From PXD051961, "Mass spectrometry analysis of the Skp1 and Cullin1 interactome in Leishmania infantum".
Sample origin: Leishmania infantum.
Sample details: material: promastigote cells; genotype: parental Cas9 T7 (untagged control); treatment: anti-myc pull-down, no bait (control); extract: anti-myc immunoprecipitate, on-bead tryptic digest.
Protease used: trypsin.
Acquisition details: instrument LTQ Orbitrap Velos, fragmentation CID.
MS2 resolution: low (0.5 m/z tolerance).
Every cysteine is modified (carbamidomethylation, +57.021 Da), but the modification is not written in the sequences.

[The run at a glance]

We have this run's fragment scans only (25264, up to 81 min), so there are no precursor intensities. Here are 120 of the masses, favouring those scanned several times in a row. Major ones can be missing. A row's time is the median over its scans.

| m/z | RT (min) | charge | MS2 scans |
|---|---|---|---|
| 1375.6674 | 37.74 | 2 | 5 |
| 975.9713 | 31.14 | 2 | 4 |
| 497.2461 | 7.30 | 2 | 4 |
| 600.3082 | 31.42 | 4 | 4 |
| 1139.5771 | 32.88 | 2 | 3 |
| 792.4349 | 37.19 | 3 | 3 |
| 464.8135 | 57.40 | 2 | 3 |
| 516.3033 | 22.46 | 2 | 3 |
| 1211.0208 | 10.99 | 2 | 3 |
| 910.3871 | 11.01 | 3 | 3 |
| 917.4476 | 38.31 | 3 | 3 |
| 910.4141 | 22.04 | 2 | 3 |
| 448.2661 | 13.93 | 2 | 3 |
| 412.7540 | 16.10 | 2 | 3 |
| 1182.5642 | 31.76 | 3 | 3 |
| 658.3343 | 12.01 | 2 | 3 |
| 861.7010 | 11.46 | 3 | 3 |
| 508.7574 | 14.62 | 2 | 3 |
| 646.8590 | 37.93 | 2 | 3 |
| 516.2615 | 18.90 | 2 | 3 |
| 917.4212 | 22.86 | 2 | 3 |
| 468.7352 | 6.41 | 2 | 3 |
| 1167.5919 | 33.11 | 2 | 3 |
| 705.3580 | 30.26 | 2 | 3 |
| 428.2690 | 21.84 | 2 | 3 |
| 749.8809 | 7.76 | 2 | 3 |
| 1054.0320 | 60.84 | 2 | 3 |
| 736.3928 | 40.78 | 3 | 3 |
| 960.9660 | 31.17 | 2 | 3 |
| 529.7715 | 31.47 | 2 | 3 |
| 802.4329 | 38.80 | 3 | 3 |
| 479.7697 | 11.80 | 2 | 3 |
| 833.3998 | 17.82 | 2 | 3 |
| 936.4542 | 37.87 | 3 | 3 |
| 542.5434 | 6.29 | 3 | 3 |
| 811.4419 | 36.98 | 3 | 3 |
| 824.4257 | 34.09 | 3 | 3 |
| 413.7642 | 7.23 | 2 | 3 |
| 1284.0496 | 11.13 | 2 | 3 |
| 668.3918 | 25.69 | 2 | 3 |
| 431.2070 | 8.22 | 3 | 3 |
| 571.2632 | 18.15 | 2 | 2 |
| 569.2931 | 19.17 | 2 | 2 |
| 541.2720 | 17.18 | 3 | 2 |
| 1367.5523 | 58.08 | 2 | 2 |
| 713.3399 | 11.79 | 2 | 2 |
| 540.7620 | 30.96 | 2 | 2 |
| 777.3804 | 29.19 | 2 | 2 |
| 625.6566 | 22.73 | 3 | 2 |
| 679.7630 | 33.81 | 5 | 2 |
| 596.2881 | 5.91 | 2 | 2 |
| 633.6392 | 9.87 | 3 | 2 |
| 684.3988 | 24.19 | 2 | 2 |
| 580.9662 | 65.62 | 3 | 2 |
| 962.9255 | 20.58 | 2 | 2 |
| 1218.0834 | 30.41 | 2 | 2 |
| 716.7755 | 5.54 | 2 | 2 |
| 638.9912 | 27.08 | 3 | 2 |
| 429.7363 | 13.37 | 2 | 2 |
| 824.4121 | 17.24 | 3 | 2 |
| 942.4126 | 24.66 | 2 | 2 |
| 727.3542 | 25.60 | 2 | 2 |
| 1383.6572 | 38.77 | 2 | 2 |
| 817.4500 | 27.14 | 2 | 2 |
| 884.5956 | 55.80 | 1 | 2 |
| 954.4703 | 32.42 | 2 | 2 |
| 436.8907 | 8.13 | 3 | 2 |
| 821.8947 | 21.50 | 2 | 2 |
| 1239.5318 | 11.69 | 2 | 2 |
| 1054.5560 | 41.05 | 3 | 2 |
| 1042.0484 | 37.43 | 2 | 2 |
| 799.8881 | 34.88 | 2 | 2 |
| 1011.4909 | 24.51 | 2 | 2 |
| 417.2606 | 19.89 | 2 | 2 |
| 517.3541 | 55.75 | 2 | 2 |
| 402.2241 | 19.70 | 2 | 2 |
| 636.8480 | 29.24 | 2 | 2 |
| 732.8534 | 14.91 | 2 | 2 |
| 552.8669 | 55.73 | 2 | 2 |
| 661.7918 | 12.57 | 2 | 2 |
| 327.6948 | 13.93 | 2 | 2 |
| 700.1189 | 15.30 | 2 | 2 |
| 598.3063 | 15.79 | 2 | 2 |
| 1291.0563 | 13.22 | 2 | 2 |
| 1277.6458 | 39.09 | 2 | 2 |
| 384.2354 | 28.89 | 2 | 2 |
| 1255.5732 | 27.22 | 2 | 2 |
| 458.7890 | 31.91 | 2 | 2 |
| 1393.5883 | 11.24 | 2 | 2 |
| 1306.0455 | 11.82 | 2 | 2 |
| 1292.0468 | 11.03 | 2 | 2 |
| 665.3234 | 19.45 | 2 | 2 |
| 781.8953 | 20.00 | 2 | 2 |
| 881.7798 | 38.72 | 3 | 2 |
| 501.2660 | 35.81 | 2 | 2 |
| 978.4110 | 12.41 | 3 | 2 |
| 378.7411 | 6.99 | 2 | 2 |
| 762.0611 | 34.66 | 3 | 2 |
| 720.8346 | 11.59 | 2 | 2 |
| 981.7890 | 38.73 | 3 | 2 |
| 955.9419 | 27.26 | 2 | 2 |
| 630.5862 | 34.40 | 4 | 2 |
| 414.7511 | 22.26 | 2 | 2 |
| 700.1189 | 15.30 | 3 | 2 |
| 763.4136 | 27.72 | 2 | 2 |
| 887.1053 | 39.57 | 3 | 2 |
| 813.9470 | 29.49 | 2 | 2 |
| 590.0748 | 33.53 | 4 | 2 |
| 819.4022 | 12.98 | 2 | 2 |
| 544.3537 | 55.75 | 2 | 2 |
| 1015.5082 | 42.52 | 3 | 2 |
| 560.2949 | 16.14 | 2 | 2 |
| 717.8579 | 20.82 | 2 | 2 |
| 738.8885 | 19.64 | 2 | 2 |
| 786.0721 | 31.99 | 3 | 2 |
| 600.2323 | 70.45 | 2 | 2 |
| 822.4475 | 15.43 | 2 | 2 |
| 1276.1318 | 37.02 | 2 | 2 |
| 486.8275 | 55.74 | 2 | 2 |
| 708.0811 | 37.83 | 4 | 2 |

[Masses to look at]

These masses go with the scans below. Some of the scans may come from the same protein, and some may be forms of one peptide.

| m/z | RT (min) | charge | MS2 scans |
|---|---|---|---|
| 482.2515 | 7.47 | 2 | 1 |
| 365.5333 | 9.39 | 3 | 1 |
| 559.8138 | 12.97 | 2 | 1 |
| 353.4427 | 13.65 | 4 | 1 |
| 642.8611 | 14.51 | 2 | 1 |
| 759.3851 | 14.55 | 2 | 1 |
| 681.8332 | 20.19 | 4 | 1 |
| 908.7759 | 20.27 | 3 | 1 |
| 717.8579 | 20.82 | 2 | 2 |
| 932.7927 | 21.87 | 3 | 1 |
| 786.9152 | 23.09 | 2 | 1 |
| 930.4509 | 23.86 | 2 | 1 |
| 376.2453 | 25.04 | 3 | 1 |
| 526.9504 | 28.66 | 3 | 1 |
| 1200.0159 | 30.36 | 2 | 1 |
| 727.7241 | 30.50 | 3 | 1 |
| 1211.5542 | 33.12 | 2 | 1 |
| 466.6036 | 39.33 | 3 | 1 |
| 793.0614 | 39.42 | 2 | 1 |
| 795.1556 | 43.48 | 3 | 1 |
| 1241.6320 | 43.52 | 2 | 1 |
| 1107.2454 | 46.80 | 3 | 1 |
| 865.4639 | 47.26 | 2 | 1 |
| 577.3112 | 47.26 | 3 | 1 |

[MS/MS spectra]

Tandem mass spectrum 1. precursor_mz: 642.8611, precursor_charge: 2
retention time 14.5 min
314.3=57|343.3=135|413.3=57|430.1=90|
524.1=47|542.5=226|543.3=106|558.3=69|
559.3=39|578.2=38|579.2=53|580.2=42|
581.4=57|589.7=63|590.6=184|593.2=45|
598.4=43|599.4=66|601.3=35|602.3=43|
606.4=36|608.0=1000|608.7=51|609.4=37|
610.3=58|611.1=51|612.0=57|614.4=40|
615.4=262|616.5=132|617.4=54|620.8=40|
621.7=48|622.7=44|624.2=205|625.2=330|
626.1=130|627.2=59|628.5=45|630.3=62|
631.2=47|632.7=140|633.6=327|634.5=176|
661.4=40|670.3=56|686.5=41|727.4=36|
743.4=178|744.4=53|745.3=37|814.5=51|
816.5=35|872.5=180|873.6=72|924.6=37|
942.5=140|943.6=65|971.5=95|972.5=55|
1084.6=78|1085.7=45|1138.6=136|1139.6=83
Interpretation: TVLVEGAGSQPVK - 99%
Source protein: peptidylprolyl isomerase (LINF_190021700, A0A6L0XC21)
Peak identities:
314.3	b3
343.3	y3
413.3	b4
542.5	b5 or y11++
558.3	y5
581.4	b6-H2O
598.4	y6-NH3
599.4	b6
615.4	y6
616.5	y6 13C
633.6	p-H2O++
670.3	b7
686.5	y7
727.4	b8
743.4	y8
744.4	y8 13C
814.5	b9
872.5	y9
873.6	y9 13C
924.6	b10-H2O
942.5	b10
943.6	b10 13C
971.5	y10
972.5	y10 13C
1084.6	y11
1085.7	y11 13C
1138.6	b12
1139.6	b12 13C

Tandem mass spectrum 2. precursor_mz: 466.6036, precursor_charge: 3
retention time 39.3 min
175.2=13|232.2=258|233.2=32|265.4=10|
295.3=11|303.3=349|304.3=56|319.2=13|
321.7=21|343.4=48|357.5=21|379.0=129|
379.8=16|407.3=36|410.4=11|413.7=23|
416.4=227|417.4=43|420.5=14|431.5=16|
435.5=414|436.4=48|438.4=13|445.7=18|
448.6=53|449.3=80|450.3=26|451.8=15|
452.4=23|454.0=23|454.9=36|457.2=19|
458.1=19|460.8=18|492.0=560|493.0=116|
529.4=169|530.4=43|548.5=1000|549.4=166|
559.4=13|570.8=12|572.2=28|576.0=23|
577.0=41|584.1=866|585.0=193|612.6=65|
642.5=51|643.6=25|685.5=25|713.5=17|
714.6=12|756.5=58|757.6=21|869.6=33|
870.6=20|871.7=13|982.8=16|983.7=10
Interpretation: SCAPGVIAIILAGR - 99%
Source protein: 60S ribosomal protein L6 (LINF_150018200, A0A6L0WWK5)
Peak identities:
232.2	y2
303.3	y3
343.4	b7++
357.5	y7++
379.0	b8++
416.4	y4
417.4	y4 13C
435.5	b9++
492.0	y10++ or b10++
529.4	y5
530.4	y5 13C
548.5	b11++
576.0	y12++
584.1	b12++
612.6	b13++
642.5	y6
643.6	y6 13C
685.5	b7
713.5	y7
756.5	b8
757.6	b8 13C
869.6	b9
870.6	b9 13C

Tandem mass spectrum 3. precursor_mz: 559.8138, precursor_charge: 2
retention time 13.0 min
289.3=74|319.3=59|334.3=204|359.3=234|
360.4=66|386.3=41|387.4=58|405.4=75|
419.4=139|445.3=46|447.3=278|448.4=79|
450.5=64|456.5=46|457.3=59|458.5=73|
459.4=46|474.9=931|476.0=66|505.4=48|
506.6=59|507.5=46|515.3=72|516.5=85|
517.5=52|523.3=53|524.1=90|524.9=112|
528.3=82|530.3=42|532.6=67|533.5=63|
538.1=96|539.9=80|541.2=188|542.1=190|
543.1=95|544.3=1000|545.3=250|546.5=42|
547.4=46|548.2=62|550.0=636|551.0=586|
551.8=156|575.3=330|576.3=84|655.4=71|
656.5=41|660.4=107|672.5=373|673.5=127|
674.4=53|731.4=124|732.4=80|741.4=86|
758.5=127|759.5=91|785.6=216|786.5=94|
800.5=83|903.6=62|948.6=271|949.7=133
Interpretation: AVYLQPGATAK - 99%
Source protein: Dihydrolipoamide acetyltransferase component of pyruvate dehydrogenase complex (LINF_050006700, A0A6L0WHQ2)
Peak identities:
319.3	y3
334.3	b3
419.4	a4
447.3	b4 or y5
474.9	y9++
544.3	y6
545.3	y6 13C
547.4	a5
575.3	b5
576.3	b5 13C
672.5	y7
673.5	y7 13C
785.6	y8
786.5	y8 13C
800.5	b8
948.6	y9
949.7	y9 13C

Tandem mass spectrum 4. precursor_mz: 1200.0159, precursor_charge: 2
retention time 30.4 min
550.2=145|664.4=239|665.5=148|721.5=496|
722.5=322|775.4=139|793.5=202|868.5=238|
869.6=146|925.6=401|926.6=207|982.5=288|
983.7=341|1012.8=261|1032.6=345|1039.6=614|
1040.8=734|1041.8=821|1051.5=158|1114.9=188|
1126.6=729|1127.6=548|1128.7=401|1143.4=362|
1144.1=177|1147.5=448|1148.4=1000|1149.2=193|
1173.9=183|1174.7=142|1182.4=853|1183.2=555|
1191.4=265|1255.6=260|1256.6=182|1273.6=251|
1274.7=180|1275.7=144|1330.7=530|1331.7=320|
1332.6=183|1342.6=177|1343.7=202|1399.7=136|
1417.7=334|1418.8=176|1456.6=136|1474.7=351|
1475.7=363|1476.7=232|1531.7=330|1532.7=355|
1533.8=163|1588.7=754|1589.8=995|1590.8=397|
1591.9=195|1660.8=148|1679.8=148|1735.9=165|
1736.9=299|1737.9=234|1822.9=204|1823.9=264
Interpretation: GGGFGGGSSFGGGSGFSGGGFGGGGFGGGR - 99%
Source protein: Keratin, type II cytoskeletal 2 epidermal (KRT2, P35908, Homo sapiens) (or a close relative), a common contaminant
Peak identities:
664.4	b9 or y8
721.5	y9
793.5	b10-H2O
868.5	y10 or b11
925.6	y11
926.6	y11 13C
982.5	b13 or y12
1012.8	y25++
1039.6	y13
1051.5	b14-H2O
1114.9	y27++
1126.6	y14 or b15
1143.4	y28++
1191.4	p-H2O++
1255.6	b16-H2O
1273.6	b16 or y15
1330.7	y16
1331.7	y16 13C
1342.6	b17-H2O
1399.7	b18-H2O or y17-H2O
1417.7	y17
1418.8	y17 13C
1456.6	b19-H2O
1474.7	y18
1475.7	y18 13C
1531.7	y19
1532.7	y19 13C
1588.7	y20
1660.8	b21-H2O
1735.9	y21
1822.9	y22
1823.9	y22 13C

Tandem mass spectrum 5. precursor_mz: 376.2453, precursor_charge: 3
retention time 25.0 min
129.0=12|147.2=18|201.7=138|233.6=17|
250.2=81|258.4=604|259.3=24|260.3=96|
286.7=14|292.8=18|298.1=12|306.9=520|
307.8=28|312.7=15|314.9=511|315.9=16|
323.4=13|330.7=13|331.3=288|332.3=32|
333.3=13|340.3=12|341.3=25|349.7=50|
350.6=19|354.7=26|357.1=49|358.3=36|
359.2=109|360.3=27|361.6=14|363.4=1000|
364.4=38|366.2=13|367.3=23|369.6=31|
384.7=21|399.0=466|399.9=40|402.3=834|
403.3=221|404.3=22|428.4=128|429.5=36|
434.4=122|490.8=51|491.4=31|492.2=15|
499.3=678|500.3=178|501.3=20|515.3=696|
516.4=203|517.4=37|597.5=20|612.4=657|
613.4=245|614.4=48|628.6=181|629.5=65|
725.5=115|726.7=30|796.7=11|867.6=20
Interpretation: KIDAALIAAIK - 99%
Source protein: 60S ribosomal protein L6 (LINF_150018200, A0A6L0WWK5)
Peak identities:
201.7	y4++
250.2	b5++
258.4	y5++
260.3	y2
306.9	b6++
314.9	y6++
331.3	y3
357.1	b3
363.4	b7++
399.0	b8++
402.3	y4
403.3	y4 13C
428.4	b4
429.5	b4 13C
434.4	b9++ or y9-H2O++
499.3	b5
500.3	b5 13C
515.3	y5
516.4	y5 13C
612.4	b6
613.4	b6 13C
628.6	y6
629.5	y6 13C
725.5	b7
726.7	b7 13C

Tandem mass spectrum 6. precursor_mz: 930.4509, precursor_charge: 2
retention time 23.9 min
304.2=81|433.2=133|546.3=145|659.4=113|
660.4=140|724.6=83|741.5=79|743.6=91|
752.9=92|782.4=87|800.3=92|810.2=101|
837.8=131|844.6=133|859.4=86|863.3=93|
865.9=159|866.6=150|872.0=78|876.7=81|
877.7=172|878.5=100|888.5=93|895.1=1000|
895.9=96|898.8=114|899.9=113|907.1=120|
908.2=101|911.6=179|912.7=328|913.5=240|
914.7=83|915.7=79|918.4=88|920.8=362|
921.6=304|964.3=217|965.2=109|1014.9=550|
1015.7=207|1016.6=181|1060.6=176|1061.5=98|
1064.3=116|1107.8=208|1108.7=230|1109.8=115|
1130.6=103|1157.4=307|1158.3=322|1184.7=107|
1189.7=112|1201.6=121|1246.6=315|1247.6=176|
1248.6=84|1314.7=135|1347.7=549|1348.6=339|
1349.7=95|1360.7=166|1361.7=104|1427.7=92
Interpretation: AAVDGVTGEESNALLEER - 99%
Source protein: Enoyl-CoA_hydratase/isomerase_family/2-enoyl-CoA_Hydratase_C-terminal_region_containing_protein_-_putative (LINF_360041200, A0A6L0XTV0)
Peak identities:
304.2	y2
433.2	y3
546.3	y4
659.4	y5
782.4	b9-H2O
800.3	b9
810.2	y15++
844.6	y7
859.4	y16++
895.1	y17++
921.6	p-H2O++
1060.6	y9
1061.5	y9 13C
1130.6	b12
1189.7	y10
1201.6	b13
1246.6	y11
1247.6	y11 13C
1314.7	b14
1347.7	y12
1348.6	y12 13C
1427.7	b15

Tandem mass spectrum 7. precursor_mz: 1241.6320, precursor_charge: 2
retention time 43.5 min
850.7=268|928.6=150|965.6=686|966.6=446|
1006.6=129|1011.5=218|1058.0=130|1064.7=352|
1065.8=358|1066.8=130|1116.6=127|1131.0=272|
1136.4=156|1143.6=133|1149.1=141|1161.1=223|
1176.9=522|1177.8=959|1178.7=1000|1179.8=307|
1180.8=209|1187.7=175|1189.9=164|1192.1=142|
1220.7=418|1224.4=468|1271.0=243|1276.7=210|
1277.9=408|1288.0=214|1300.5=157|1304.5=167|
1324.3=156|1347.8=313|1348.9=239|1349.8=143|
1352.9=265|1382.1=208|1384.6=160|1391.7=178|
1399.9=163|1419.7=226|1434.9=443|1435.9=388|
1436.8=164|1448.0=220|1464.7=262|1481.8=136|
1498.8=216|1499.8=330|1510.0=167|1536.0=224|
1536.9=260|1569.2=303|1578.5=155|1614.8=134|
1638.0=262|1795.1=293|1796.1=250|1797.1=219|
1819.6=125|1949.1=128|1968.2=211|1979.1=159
Interpretation: TNDLAGDGTTTSAVLVDSIFGEGLK isolated at M+1 - 90%
Source protein: Chaperonin HSP60, mitochondrial (LINJ_36_2140, A4IDH5)
Peak identities:
850.7	y8
965.6	y9
966.6	y9 13C
1064.7	y10
1116.6	b12-H2O
1177.8	y11
1187.7	b13-H2O
1276.7	y12
1347.8	y13
1348.9	y13 13C
1434.9	y14
1435.9	y14 13C
1498.8	b16-H2O
1499.8	b16-NH3
1536.0	y15
1536.9	y15 13C
1614.8	b17-NH3
1795.1	y18
1796.1	y18 13C
1949.1	y20-H2O
1979.1	b20

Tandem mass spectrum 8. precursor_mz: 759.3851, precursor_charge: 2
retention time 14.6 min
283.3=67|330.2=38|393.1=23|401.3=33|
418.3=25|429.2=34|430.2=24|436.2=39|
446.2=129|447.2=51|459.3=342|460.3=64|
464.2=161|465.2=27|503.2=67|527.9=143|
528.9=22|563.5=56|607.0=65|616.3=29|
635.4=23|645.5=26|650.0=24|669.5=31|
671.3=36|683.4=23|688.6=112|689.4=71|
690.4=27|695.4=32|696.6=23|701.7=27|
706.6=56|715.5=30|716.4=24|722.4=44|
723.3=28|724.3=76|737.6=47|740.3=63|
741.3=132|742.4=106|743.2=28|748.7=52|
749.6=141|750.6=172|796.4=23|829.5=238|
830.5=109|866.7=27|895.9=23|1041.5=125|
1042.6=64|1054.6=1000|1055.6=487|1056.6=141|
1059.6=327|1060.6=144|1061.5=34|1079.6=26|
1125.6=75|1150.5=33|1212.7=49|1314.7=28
Interpretation: AAYSAPQPSSVPSAGK - 99%
Source protein: Dihydrolipoamide acetyltransferase component of pyruvate dehydrogenase complex (LINF_050006700, A0A6L0WHQ2)
Peak identities:
393.1	b4
436.2	a5
446.2	b5-H2O
459.3	y5
460.3	y5 13C
464.2	b5
465.2	b5 13C
527.9	y11++
563.5	y12++
607.0	y13++
645.5	y7
671.3	b7-H2O
688.6	y14++
689.4	b7
690.4	b7 13C
750.6	p-H2O++
829.5	y9
830.5	y9 13C
1041.5	b11-H2O
1054.6	y11
1055.6	y11 13C
1059.6	b11
1060.6	b11 13C
1125.6	y12
1212.7	y13
1314.7	b14

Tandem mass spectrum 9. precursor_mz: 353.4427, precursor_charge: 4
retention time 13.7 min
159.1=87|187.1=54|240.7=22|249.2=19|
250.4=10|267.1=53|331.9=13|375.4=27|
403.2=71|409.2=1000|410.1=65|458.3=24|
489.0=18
Interpretation: SVFTVKPGDAPHR - 90%
Source protein: 60S ribosomal protein L6 (LINF_150018200, A0A6L0WWK5)
Peak identities:
159.1	a2
187.1	b2
240.7	y4++
375.4	y7++
409.2	y3
410.1	y3 13C

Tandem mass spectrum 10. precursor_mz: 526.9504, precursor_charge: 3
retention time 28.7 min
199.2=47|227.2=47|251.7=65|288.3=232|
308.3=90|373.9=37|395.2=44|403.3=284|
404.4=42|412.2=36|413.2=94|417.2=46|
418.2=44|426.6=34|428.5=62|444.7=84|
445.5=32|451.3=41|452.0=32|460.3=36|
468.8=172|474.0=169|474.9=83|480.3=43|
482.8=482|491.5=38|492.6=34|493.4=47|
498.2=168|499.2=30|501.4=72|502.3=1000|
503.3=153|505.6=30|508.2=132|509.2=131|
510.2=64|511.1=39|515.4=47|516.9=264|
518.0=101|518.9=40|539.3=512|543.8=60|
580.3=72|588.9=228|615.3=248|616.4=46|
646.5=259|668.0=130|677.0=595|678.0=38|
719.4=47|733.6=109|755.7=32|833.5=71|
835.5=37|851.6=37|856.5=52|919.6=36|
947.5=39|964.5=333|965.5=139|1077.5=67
Interpretation: LLEHPENMLVDLR - 99%
Source protein: Dihydrolipoamide acetyltransferase component of pyruvate dehydrogenase complex (LINF_050006700, A0A6L0WHQ2)
Peak identities:
199.2	a2
227.2	b2
251.7	y4++
288.3	y2
308.3	y5++
373.9	y6++
403.3	y3
404.4	y3 13C
417.2	b7++
474.0	b8-H2O++
482.8	b8++
493.4	b4
502.3	y4
503.3	y4 13C
539.3	b9++
543.8	y9++
588.9	b10++
615.3	y5
616.4	y5 13C
646.5	b11++
668.0	y11-H2O++
677.0	y11++
719.4	b6
733.6	y12++
833.5	b7
964.5	b8
965.5	b8 13C
1077.5	b9

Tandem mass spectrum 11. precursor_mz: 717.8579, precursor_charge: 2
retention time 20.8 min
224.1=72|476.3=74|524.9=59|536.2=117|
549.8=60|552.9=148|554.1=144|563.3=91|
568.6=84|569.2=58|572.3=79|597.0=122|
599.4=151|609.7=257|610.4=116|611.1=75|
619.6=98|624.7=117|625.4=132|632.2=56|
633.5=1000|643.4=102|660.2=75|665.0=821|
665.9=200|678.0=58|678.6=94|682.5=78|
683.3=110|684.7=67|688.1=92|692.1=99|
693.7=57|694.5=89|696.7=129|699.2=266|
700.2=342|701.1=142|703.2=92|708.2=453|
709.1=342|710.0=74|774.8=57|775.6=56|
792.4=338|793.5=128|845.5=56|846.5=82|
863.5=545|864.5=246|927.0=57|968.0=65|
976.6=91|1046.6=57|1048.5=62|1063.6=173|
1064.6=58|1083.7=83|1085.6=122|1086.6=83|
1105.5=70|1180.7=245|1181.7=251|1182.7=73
Interpretation: ELESLANDSSLTR - 99%
Source protein: Chaperonin HSP60, mitochondrial (LINJ_36_2140, A4IDH5)
Peak identities:
476.3	y4
563.3	y5
572.3	b5
597.0	y11++
625.4	b6-H2O
643.4	b6
660.2	y6-H2O
678.6	y6
792.4	y7
793.5	y7 13C
845.5	y8-H2O
846.5	y8-NH3
863.5	y8
864.5	y8 13C
976.6	y9
1063.6	y10
1064.6	y10 13C

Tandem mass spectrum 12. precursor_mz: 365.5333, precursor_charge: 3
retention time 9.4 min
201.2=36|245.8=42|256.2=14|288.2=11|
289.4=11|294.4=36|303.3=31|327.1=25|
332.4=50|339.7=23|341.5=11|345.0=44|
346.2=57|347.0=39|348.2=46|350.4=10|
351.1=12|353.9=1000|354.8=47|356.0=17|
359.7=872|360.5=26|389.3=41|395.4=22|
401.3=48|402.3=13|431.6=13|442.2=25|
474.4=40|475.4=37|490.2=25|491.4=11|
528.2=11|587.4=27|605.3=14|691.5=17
Interpretation: KSPEYTTLR - 95%
Source protein: 60S ribosomal protein L6 (LINF_150018200, A0A6L0WWK5)
Peak identities:
245.8	y4++
303.3	b5++
327.1	y5++
353.9	b6++
359.7	p-H2O+++
389.3	y3
442.2	b4
490.2	y4
491.4	y4 13C

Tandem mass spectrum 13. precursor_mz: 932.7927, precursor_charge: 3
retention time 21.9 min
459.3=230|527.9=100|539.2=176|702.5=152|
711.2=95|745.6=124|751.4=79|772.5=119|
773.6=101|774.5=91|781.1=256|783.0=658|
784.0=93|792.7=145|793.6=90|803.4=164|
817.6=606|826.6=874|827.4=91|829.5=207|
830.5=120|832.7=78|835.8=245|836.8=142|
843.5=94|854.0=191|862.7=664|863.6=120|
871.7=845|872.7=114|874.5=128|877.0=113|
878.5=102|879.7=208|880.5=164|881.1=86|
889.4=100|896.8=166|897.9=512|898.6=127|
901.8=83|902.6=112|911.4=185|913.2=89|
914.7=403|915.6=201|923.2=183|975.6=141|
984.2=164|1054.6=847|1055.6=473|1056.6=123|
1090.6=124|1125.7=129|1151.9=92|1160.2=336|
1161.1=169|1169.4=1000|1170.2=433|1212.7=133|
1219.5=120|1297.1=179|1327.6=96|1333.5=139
Interpretation: GAPSPSSASHSALQAAYSAPQPSSVPSAGK isolated at M+1 - 70%; GAPSPSSASHSALQ[Deamidated]AAYSAPQPSSVPSAGK - 20%
Source protein: Dihydrolipoamide acetyltransferase component of pyruvate dehydrogenase complex (LINF_050006700, A0A6L0WHQ2)
Peak identities for the leading candidate:
459.3	y5
527.9	y11++
711.2	b16++
792.7	b17++
829.5	y9
830.5	y9 13C
835.8	b18++
862.7	b19-H2O++
871.7	b19++
984.2	b21++
1054.6	y11
1055.6	y11 13C
1125.7	y12
1160.2	b25-H2O++
1169.4	b25++
1212.7	y13

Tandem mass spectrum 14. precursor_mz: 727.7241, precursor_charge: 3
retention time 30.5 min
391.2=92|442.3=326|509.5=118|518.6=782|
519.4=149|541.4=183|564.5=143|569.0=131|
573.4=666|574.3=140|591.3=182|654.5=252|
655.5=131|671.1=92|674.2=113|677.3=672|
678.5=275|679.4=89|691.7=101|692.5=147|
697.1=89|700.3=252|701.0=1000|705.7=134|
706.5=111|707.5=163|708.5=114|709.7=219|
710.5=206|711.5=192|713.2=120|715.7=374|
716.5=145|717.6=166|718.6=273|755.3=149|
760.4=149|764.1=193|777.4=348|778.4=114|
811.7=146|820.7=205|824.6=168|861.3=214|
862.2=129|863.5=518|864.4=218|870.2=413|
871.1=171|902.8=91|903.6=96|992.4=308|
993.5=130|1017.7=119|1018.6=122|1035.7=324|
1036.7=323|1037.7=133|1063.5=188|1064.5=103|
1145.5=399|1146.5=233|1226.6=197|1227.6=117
Interpretation: AAHNIGFAM[Oxidation]DTPNGLIVPVVK isolated at M+1 - 80%; AAHNIGFAM[Oxidation]DTPN[Deamidated]GLIVPVVK - 15%
Source protein: Dihydrolipoamide acetyltransferase component of pyruvate dehydrogenase complex (LINF_050006700, A0A6L0WHQ2)
Peak identities for the leading candidate:
442.3	y4
518.6	y10++
541.4	y5
564.5	b6 or b11-H2O++
569.0	y11++
573.4	b11++
654.5	y6
655.5	y6 13C
707.5	b14++
764.1	b15++
820.7	b16++
824.6	y8
870.2	b17++
1017.7	b20++
1035.7	y10
1145.5	b11
1146.5	b11 13C

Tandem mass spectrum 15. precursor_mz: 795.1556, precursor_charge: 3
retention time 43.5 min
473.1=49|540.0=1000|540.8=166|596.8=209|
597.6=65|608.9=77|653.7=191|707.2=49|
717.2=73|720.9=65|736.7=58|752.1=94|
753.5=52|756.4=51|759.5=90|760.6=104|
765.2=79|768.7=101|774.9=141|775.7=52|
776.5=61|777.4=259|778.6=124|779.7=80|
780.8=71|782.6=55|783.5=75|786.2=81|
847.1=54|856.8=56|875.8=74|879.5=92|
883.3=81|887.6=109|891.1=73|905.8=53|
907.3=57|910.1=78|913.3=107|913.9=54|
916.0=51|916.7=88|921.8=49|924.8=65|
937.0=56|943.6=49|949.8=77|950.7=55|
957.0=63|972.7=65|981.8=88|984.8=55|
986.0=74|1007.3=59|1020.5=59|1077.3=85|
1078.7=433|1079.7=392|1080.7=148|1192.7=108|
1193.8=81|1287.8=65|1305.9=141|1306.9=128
Interpretation: IGVIGATVTAPVLLPPQVAIGAIGR - 90%
Source protein: Dihydrolipoamide acetyltransferase component of pyruvate dehydrogenase complex (LINF_050006700, A0A6L0WHQ2)
Peak identities:
540.0	y11++
596.8	b13++ or y12++
653.7	b14++
937.0	y19++
972.7	y20++
984.8	b21++
1078.7	y11
1192.7	b13
1193.8	b13 13C
1305.9	b14
1306.9	b14 13C

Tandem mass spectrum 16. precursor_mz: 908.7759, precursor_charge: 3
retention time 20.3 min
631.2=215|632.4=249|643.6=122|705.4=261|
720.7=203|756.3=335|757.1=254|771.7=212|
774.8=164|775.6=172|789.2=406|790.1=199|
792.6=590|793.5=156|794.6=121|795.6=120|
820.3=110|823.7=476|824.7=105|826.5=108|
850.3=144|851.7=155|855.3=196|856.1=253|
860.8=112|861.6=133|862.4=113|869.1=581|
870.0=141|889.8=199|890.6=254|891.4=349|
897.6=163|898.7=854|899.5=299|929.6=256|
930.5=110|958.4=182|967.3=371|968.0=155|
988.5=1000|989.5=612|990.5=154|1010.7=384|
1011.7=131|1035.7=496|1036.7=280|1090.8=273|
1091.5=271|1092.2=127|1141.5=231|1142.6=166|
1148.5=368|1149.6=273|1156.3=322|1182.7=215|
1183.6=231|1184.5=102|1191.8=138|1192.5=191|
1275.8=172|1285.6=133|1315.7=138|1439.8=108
Interpretation: AASIALQHHPDINAHCPADCSALVR - 99%
Source protein: Dihydrolipoamide acetyltransferase component of pyruvate dehydrogenase complex (LINF_050006700, A0A6L0WHQ2)
Peak identities:
705.4	y6
756.3	b21+++
789.2	b15++
792.6	y14++
820.3	y7
869.1	b16++
891.4	y8
898.7	y16++
929.6	b9
930.5	b9 13C
967.3	y17++
988.5	y9
989.5	y9 13C
1010.7	b19++
1035.7	y18++
1141.5	b11
1142.6	b11 13C
1148.5	y10
1149.6	y10 13C
1156.3	y20++
1191.8	y21++
1275.8	b24++
1285.6	y11
1439.8	b14

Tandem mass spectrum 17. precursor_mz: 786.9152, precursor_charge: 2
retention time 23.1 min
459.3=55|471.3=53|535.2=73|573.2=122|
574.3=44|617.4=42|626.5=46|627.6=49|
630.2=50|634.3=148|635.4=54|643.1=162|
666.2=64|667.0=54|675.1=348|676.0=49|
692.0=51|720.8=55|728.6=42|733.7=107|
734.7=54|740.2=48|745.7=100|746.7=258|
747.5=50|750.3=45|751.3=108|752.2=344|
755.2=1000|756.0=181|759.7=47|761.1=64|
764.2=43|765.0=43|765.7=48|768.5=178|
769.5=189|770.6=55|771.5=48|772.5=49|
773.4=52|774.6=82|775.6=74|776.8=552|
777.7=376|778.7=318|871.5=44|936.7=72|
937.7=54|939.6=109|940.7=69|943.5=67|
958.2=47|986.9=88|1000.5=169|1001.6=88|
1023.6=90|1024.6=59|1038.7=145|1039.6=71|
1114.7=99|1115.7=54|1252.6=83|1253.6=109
Interpretation: [Gln->pyro-Glu]-QLPHNGPLVVSGPM[Oxidation]K - 98%
Source protein: 60S ribosomal protein L6 (LINF_150018200, A0A6L0WWK5)
Peak identities:
459.3	b4
535.2	y5
573.2	b5
574.3	b5 13C
626.5	y12++
634.3	y6
635.4	y6 13C
675.1	y13++
733.7	y7
734.7	y7 13C
939.6	b9
940.7	b9 13C
943.5	y9
1000.5	y10
1001.6	y10 13C
1038.7	b10
1039.6	b10 13C
1114.7	y11
1115.7	y11 13C

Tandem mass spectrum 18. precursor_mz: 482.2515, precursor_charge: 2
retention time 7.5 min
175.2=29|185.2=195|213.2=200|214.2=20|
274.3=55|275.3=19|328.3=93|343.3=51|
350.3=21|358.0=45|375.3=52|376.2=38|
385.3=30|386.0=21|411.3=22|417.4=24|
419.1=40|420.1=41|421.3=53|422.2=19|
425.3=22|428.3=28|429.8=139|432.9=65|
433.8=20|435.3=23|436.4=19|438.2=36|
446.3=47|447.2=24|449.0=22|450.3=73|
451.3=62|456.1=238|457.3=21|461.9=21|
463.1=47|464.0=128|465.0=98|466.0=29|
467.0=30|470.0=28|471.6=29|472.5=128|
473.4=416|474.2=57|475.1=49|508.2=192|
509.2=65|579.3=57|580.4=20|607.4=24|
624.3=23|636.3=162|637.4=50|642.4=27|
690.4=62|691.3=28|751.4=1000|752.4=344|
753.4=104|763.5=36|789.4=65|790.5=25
Interpretation: VIDGASM[Oxidation]VR - 99%
Source protein: Dihydrolipoamide acetyltransferase component of pyruvate dehydrogenase complex (LINF_050006700, A0A6L0WHQ2)
Peak identities:
175.2	y1
185.2	a2
213.2	b2
274.3	y2
328.3	b3
385.3	b4
421.3	y3
422.2	y3 13C
428.3	a5
438.2	b5-H2O
473.4	p-H2O++
508.2	y4
509.2	y4 13C
579.3	y5
580.4	y5 13C
636.3	y6
637.4	y6 13C
690.4	b7
691.3	b7 13C
751.4	y7
752.4	y7 13C
789.4	b8
790.5	b8 13C

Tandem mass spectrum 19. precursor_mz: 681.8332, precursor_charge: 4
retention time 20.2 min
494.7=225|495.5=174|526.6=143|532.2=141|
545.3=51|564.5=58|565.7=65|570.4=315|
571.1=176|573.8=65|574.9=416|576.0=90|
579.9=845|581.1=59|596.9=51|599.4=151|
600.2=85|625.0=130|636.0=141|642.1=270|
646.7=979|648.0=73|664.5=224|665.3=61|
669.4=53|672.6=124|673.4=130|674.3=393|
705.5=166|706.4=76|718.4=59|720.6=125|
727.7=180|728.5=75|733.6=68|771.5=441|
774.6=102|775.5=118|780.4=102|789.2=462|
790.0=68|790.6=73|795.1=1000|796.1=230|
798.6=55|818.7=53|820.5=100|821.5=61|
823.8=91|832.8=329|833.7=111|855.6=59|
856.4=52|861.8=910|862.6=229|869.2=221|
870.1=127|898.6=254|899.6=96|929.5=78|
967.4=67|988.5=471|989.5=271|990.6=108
The same neutral mass as scan 16, at another charge and at about the same time. The peaks in common include scan 16's b9, b15++, b16++, y6, y7, y9 and y16++.
Interpretation: AASIALQHHPDINAHCPADCSALVR - 99%
Source protein: Dihydrolipoamide acetyltransferase component of pyruvate dehydrogenase complex (LINF_050006700, A0A6L0WHQ2)
Peak identities:
545.3	y5
574.9	y10++
579.9	b16+++
674.3	b19+++
705.5	y6
706.4	y6 13C
720.6	b14++
771.5	y20+++
789.2	b15++
795.1	y21+++
820.5	y7
821.5	y7 13C
832.8	y22+++
861.8	y23+++
869.2	b16++
898.6	y16++
929.5	b9
988.5	y9
989.5	y9 13C

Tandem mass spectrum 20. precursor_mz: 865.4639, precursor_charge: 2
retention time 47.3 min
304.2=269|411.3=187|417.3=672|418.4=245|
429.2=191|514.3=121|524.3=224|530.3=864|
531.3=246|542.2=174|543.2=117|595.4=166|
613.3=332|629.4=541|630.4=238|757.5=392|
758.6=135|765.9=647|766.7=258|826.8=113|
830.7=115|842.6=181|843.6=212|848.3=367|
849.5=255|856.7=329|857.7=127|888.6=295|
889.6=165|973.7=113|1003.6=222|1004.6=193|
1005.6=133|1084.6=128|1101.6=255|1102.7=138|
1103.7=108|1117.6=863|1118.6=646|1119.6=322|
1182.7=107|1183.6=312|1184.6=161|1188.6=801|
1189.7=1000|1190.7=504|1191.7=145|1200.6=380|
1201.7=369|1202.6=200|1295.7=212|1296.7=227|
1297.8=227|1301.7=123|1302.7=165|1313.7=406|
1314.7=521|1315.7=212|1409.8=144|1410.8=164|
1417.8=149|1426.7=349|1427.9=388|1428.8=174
Interpretation: SILDIANDMQVLIER - 99%
Source protein: Dihydrolipoamide acetyltransferase component of pyruvate dehydrogenase complex (LINF_050006700, A0A6L0WHQ2)
Peak identities:
304.2	y2
411.3	b4-H2O
417.3	y3
418.4	y3 13C
429.2	b4
514.3	a5
524.3	b5-H2O
530.3	y4
531.3	y4 13C
542.2	b5
595.4	b6-H2O
613.3	b6
629.4	y5
630.4	y5 13C
757.5	y6
758.6	y6 13C
765.9	y13++
842.6	b8
856.7	p-H2O++
888.6	y7
889.6	y7 13C
1003.6	y8
1084.6	b10-NH3
1101.6	b10
1102.7	b10 13C
1117.6	y9
1118.6	y9 13C
1182.7	b11-H2O
1188.6	y10
1200.6	b11
1295.7	b12-H2O
1296.7	b12-NH3
1297.8	b12-NH3 13C
1301.7	y11
1313.7	b12
1409.8	b13-NH3
1426.7	b13
1427.9	b13 13C

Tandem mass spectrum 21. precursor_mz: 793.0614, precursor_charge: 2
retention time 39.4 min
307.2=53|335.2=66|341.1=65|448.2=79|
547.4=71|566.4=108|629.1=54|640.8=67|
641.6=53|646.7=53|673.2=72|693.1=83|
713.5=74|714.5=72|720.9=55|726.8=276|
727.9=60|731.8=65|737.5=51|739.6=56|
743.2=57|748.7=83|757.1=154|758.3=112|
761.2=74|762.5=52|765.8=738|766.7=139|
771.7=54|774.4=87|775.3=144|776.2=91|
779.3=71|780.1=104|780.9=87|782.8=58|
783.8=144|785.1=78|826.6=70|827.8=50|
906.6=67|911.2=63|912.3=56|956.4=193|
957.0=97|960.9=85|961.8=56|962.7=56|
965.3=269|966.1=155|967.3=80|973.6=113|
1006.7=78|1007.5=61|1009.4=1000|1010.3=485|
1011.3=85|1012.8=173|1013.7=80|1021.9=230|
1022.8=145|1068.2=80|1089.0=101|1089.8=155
Interpretation: no peptide assigned

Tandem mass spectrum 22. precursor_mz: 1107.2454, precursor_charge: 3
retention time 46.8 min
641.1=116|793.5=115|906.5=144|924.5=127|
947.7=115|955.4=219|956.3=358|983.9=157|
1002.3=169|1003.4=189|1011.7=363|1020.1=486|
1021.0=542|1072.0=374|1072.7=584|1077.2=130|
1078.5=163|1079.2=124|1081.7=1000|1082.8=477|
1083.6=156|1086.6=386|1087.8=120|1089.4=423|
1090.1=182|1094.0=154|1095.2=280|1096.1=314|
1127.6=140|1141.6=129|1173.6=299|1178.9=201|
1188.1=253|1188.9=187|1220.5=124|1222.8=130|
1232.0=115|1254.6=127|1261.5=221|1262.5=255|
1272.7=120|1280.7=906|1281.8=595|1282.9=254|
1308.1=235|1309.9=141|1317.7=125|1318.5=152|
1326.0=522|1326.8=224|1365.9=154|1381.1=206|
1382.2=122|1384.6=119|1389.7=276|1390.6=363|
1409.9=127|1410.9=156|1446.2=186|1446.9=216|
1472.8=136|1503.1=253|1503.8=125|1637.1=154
Interpretation: WELLQQM[Oxidation]NVGTRPINLEPIFQ[Deamidated]GYIDSLK - 65%; another sequence or form - 35%
Source protein: Keratin, type II cytoskeletal 2 epidermal (KRT2, P35908, Homo sapiens) (or a close relative), a common contaminant, if the peptide is right
Peak identities:
906.5	y8-H2O
924.5	y8
955.4	b16++
1002.3	y26+++ or y17++
1020.1	b17++
1081.7	y19++
1141.6	b9-NH3
1188.1	y21++
1261.5	y22++
1326.0	y23++
1389.7	y24++
1410.9	y12
1446.2	y25++
1472.8	b12
1503.1	y26++

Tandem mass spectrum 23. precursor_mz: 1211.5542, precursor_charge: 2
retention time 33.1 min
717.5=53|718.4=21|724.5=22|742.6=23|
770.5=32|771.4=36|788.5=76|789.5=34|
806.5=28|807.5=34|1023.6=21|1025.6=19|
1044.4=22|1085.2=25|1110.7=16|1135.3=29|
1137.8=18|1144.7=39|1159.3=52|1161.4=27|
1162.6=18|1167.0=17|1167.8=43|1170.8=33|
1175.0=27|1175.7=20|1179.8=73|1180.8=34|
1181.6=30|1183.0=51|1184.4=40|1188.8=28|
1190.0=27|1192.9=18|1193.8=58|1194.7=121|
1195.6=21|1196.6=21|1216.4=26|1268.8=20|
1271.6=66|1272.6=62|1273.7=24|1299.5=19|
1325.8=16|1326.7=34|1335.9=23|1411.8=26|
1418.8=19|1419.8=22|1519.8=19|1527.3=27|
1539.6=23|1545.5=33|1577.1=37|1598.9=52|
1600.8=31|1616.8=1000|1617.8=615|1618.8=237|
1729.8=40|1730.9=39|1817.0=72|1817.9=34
Interpretation: TM[Oxidation]SQAASIPTFTFSEECELTR - 99%
Source protein: Dihydrolipoamide acetyltransferase component of pyruvate dehydrogenase complex (LINF_050006700, A0A6L0WHQ2)
Peak identities:
788.5	b8-H2O
806.5	b8
807.5	y6
1023.6	y8
1271.6	y10
1272.6	y10 13C
1616.8	y13
1617.8	y13 13C
1729.8	y14
1730.9	y14 13C
1817.0	y15
1817.9	y15 13C

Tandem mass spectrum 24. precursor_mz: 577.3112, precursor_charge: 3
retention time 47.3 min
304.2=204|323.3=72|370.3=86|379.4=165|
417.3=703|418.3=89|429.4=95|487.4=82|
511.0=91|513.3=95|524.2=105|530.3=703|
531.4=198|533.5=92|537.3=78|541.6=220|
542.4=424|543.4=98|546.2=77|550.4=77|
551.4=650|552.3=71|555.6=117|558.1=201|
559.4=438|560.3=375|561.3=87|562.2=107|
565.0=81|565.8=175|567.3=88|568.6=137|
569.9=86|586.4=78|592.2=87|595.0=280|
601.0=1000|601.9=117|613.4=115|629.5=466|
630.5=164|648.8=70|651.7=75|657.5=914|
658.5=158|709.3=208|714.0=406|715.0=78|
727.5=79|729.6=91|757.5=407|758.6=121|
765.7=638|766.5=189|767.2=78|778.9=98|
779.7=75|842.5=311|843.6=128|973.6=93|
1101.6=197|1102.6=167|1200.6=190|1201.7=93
The same neutral mass as scan 20, at another charge and at about the same time. The peaks in common include scan 20's b10, b11, y2, y3, y4, y5, y6 and y13++.
Interpretation: SILDIANDMQVLIER - 99%
Source protein: Dihydrolipoamide acetyltransferase component of pyruvate dehydrogenase complex (LINF_050006700, A0A6L0WHQ2)
Peak identities:
304.2	y2
379.4	y6++
417.3	y3
418.3	y3 13C
429.4	b4
487.4	b9++
513.3	y4-NH3
530.3	y4
531.4	y4 13C
542.4	b5 or b10-H2O++
550.4	y9-H2O++
551.4	b10++
559.4	y9++
595.0	y10++
601.0	b11++
613.4	b6
629.5	y5
630.5	y5 13C
651.7	y11++
657.5	b12++
709.3	y12++
714.0	b13++
727.5	b7
757.5	y6
758.6	y6 13C
765.7	y13++
842.5	b8
843.6	b8 13C
973.6	b9
1101.6	b10
1102.6	b10 13C
1200.6	b11
1201.7	b11 13C

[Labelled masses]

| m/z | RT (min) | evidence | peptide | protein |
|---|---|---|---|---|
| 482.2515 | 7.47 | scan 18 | VIDGASM[Oxidation]VR | Dihydrolipoamide acetyltransferase component of pyruvate dehydrogenase complex (A0A6L0WHQ2) |
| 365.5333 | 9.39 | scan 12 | KSPEYTTLR | 60S ribosomal protein L6 (A0A6L0WWK5) |
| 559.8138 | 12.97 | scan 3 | AVYLQPGATAK | Dihydrolipoamide acetyltransferase component of pyruvate dehydrogenase complex (A0A6L0WHQ2) |
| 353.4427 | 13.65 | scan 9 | SVFTVKPGDAPHR | 60S ribosomal protein L6 (A0A6L0WWK5) |
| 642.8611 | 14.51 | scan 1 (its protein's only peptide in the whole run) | TVLVEGAGSQPVK | peptidylprolyl isomerase (A0A6L0XC21) (rests on one peptide) |
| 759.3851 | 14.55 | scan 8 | AAYSAPQPSSVPSAGK | Dihydrolipoamide acetyltransferase component of pyruvate dehydrogenase complex (A0A6L0WHQ2) |
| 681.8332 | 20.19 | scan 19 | AASIALQHHPDINAHCPADCSALVR | Dihydrolipoamide acetyltransferase component of pyruvate dehydrogenase complex (A0A6L0WHQ2) |
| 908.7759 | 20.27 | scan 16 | AASIALQHHPDINAHCPADCSALVR | Dihydrolipoamide acetyltransferase component of pyruvate dehydrogenase complex (A0A6L0WHQ2) |
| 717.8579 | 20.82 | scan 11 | ELESLANDSSLTR | Chaperonin HSP60, mitochondrial (A4IDH5) |
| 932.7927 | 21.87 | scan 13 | GAPSPSSASHSALQAAYSAPQPSSVPSAGK isolated at M+1 (uncertain) | Dihydrolipoamide acetyltransferase component of pyruvate dehydrogenase complex (A0A6L0WHQ2) |
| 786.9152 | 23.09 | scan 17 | [Gln->pyro-Glu]-QLPHNGPLVVSGPM[Oxidation]K | 60S ribosomal protein L6 (A0A6L0WWK5) |
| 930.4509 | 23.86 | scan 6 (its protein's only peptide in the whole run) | AAVDGVTGEESNALLEER | Enoyl-CoA_hydratase/isomerase_family/2-enoyl-CoA_Hydratase_C-terminal_region_containing_protein_-_putative (A0A6L0XTV0) (rests on one peptide) |
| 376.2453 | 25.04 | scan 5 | KIDAALIAAIK | 60S ribosomal protein L6 (A0A6L0WWK5) |
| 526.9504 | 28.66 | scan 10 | LLEHPENMLVDLR | Dihydrolipoamide acetyltransferase component of pyruvate dehydrogenase complex (A0A6L0WHQ2) |
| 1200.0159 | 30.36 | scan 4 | GGGFGGGSSFGGGSGFSGGGFGGGGFGGGR | KRT2 of Homo sapiens (or a close relative), a contaminant |
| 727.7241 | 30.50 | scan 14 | AAHNIGFAM[Oxidation]DTPNGLIVPVVK isolated at M+1 (uncertain) | Dihydrolipoamide acetyltransferase component of pyruvate dehydrogenase complex (A0A6L0WHQ2) |
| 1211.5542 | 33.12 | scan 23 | TM[Oxidation]SQAASIPTFTFSEECELTR | Dihydrolipoamide acetyltransferase component of pyruvate dehydrogenase complex (A0A6L0WHQ2) |
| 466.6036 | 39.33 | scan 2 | SCAPGVIAIILAGR | 60S ribosomal protein L6 (A0A6L0WWK5) |
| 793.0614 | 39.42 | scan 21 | unknown | - |
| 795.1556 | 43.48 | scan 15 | IGVIGATVTAPVLLPPQVAIGAIGR | Dihydrolipoamide acetyltransferase component of pyruvate dehydrogenase complex (A0A6L0WHQ2) |
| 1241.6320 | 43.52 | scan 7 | TNDLAGDGTTTSAVLVDSIFGEGLK isolated at M+1 | Chaperonin HSP60, mitochondrial (A4IDH5) |
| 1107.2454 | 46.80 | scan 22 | WELLQQM[Oxidation]NVGTRPINLEPIFQ[Deamidated]GYIDSLK (uncertain) | KRT2 of Homo sapiens (or a close relative), a contaminant, if the peptide is right |
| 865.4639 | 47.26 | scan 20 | SILDIANDMQVLIER | Dihydrolipoamide acetyltransferase component of pyruvate dehydrogenase complex (A0A6L0WHQ2) |
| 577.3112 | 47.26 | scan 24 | SILDIANDMQVLIER | Dihydrolipoamide acetyltransferase component of pyruvate dehydrogenase complex (A0A6L0WHQ2) |

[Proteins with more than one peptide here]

- Scans 2, 5, 9, 12 and 17: 5 peptides of 60S ribosomal protein L6 (LINF_150018200, A0A6L0WWK5). These scans cover residues 22-30, 32-45, 56-70, 156-166 and 180-192 of its 195 residues.
- Scans 3, 8, 10, 13, 14, 15, 16, 18, 19, 20, 23 and 24: 10 peptides of Dihydrolipoamide acetyltransferase component of pyruvate dehydrogenase complex (LINF_050006700, A0A6L0WHQ2). These scans cover residues 103-113, 138-167, 258-278, 309-333, 335-355, 361-375, 396-420, 449-457 and 465-477 of its 477 residues.
- Scans 7 and 11: 2 peptides of Chaperonin HSP60, mitochondrial (LINJ_36_2140, A4IDH5). These scans cover residues 88-112 and 435-447 of its 562 residues.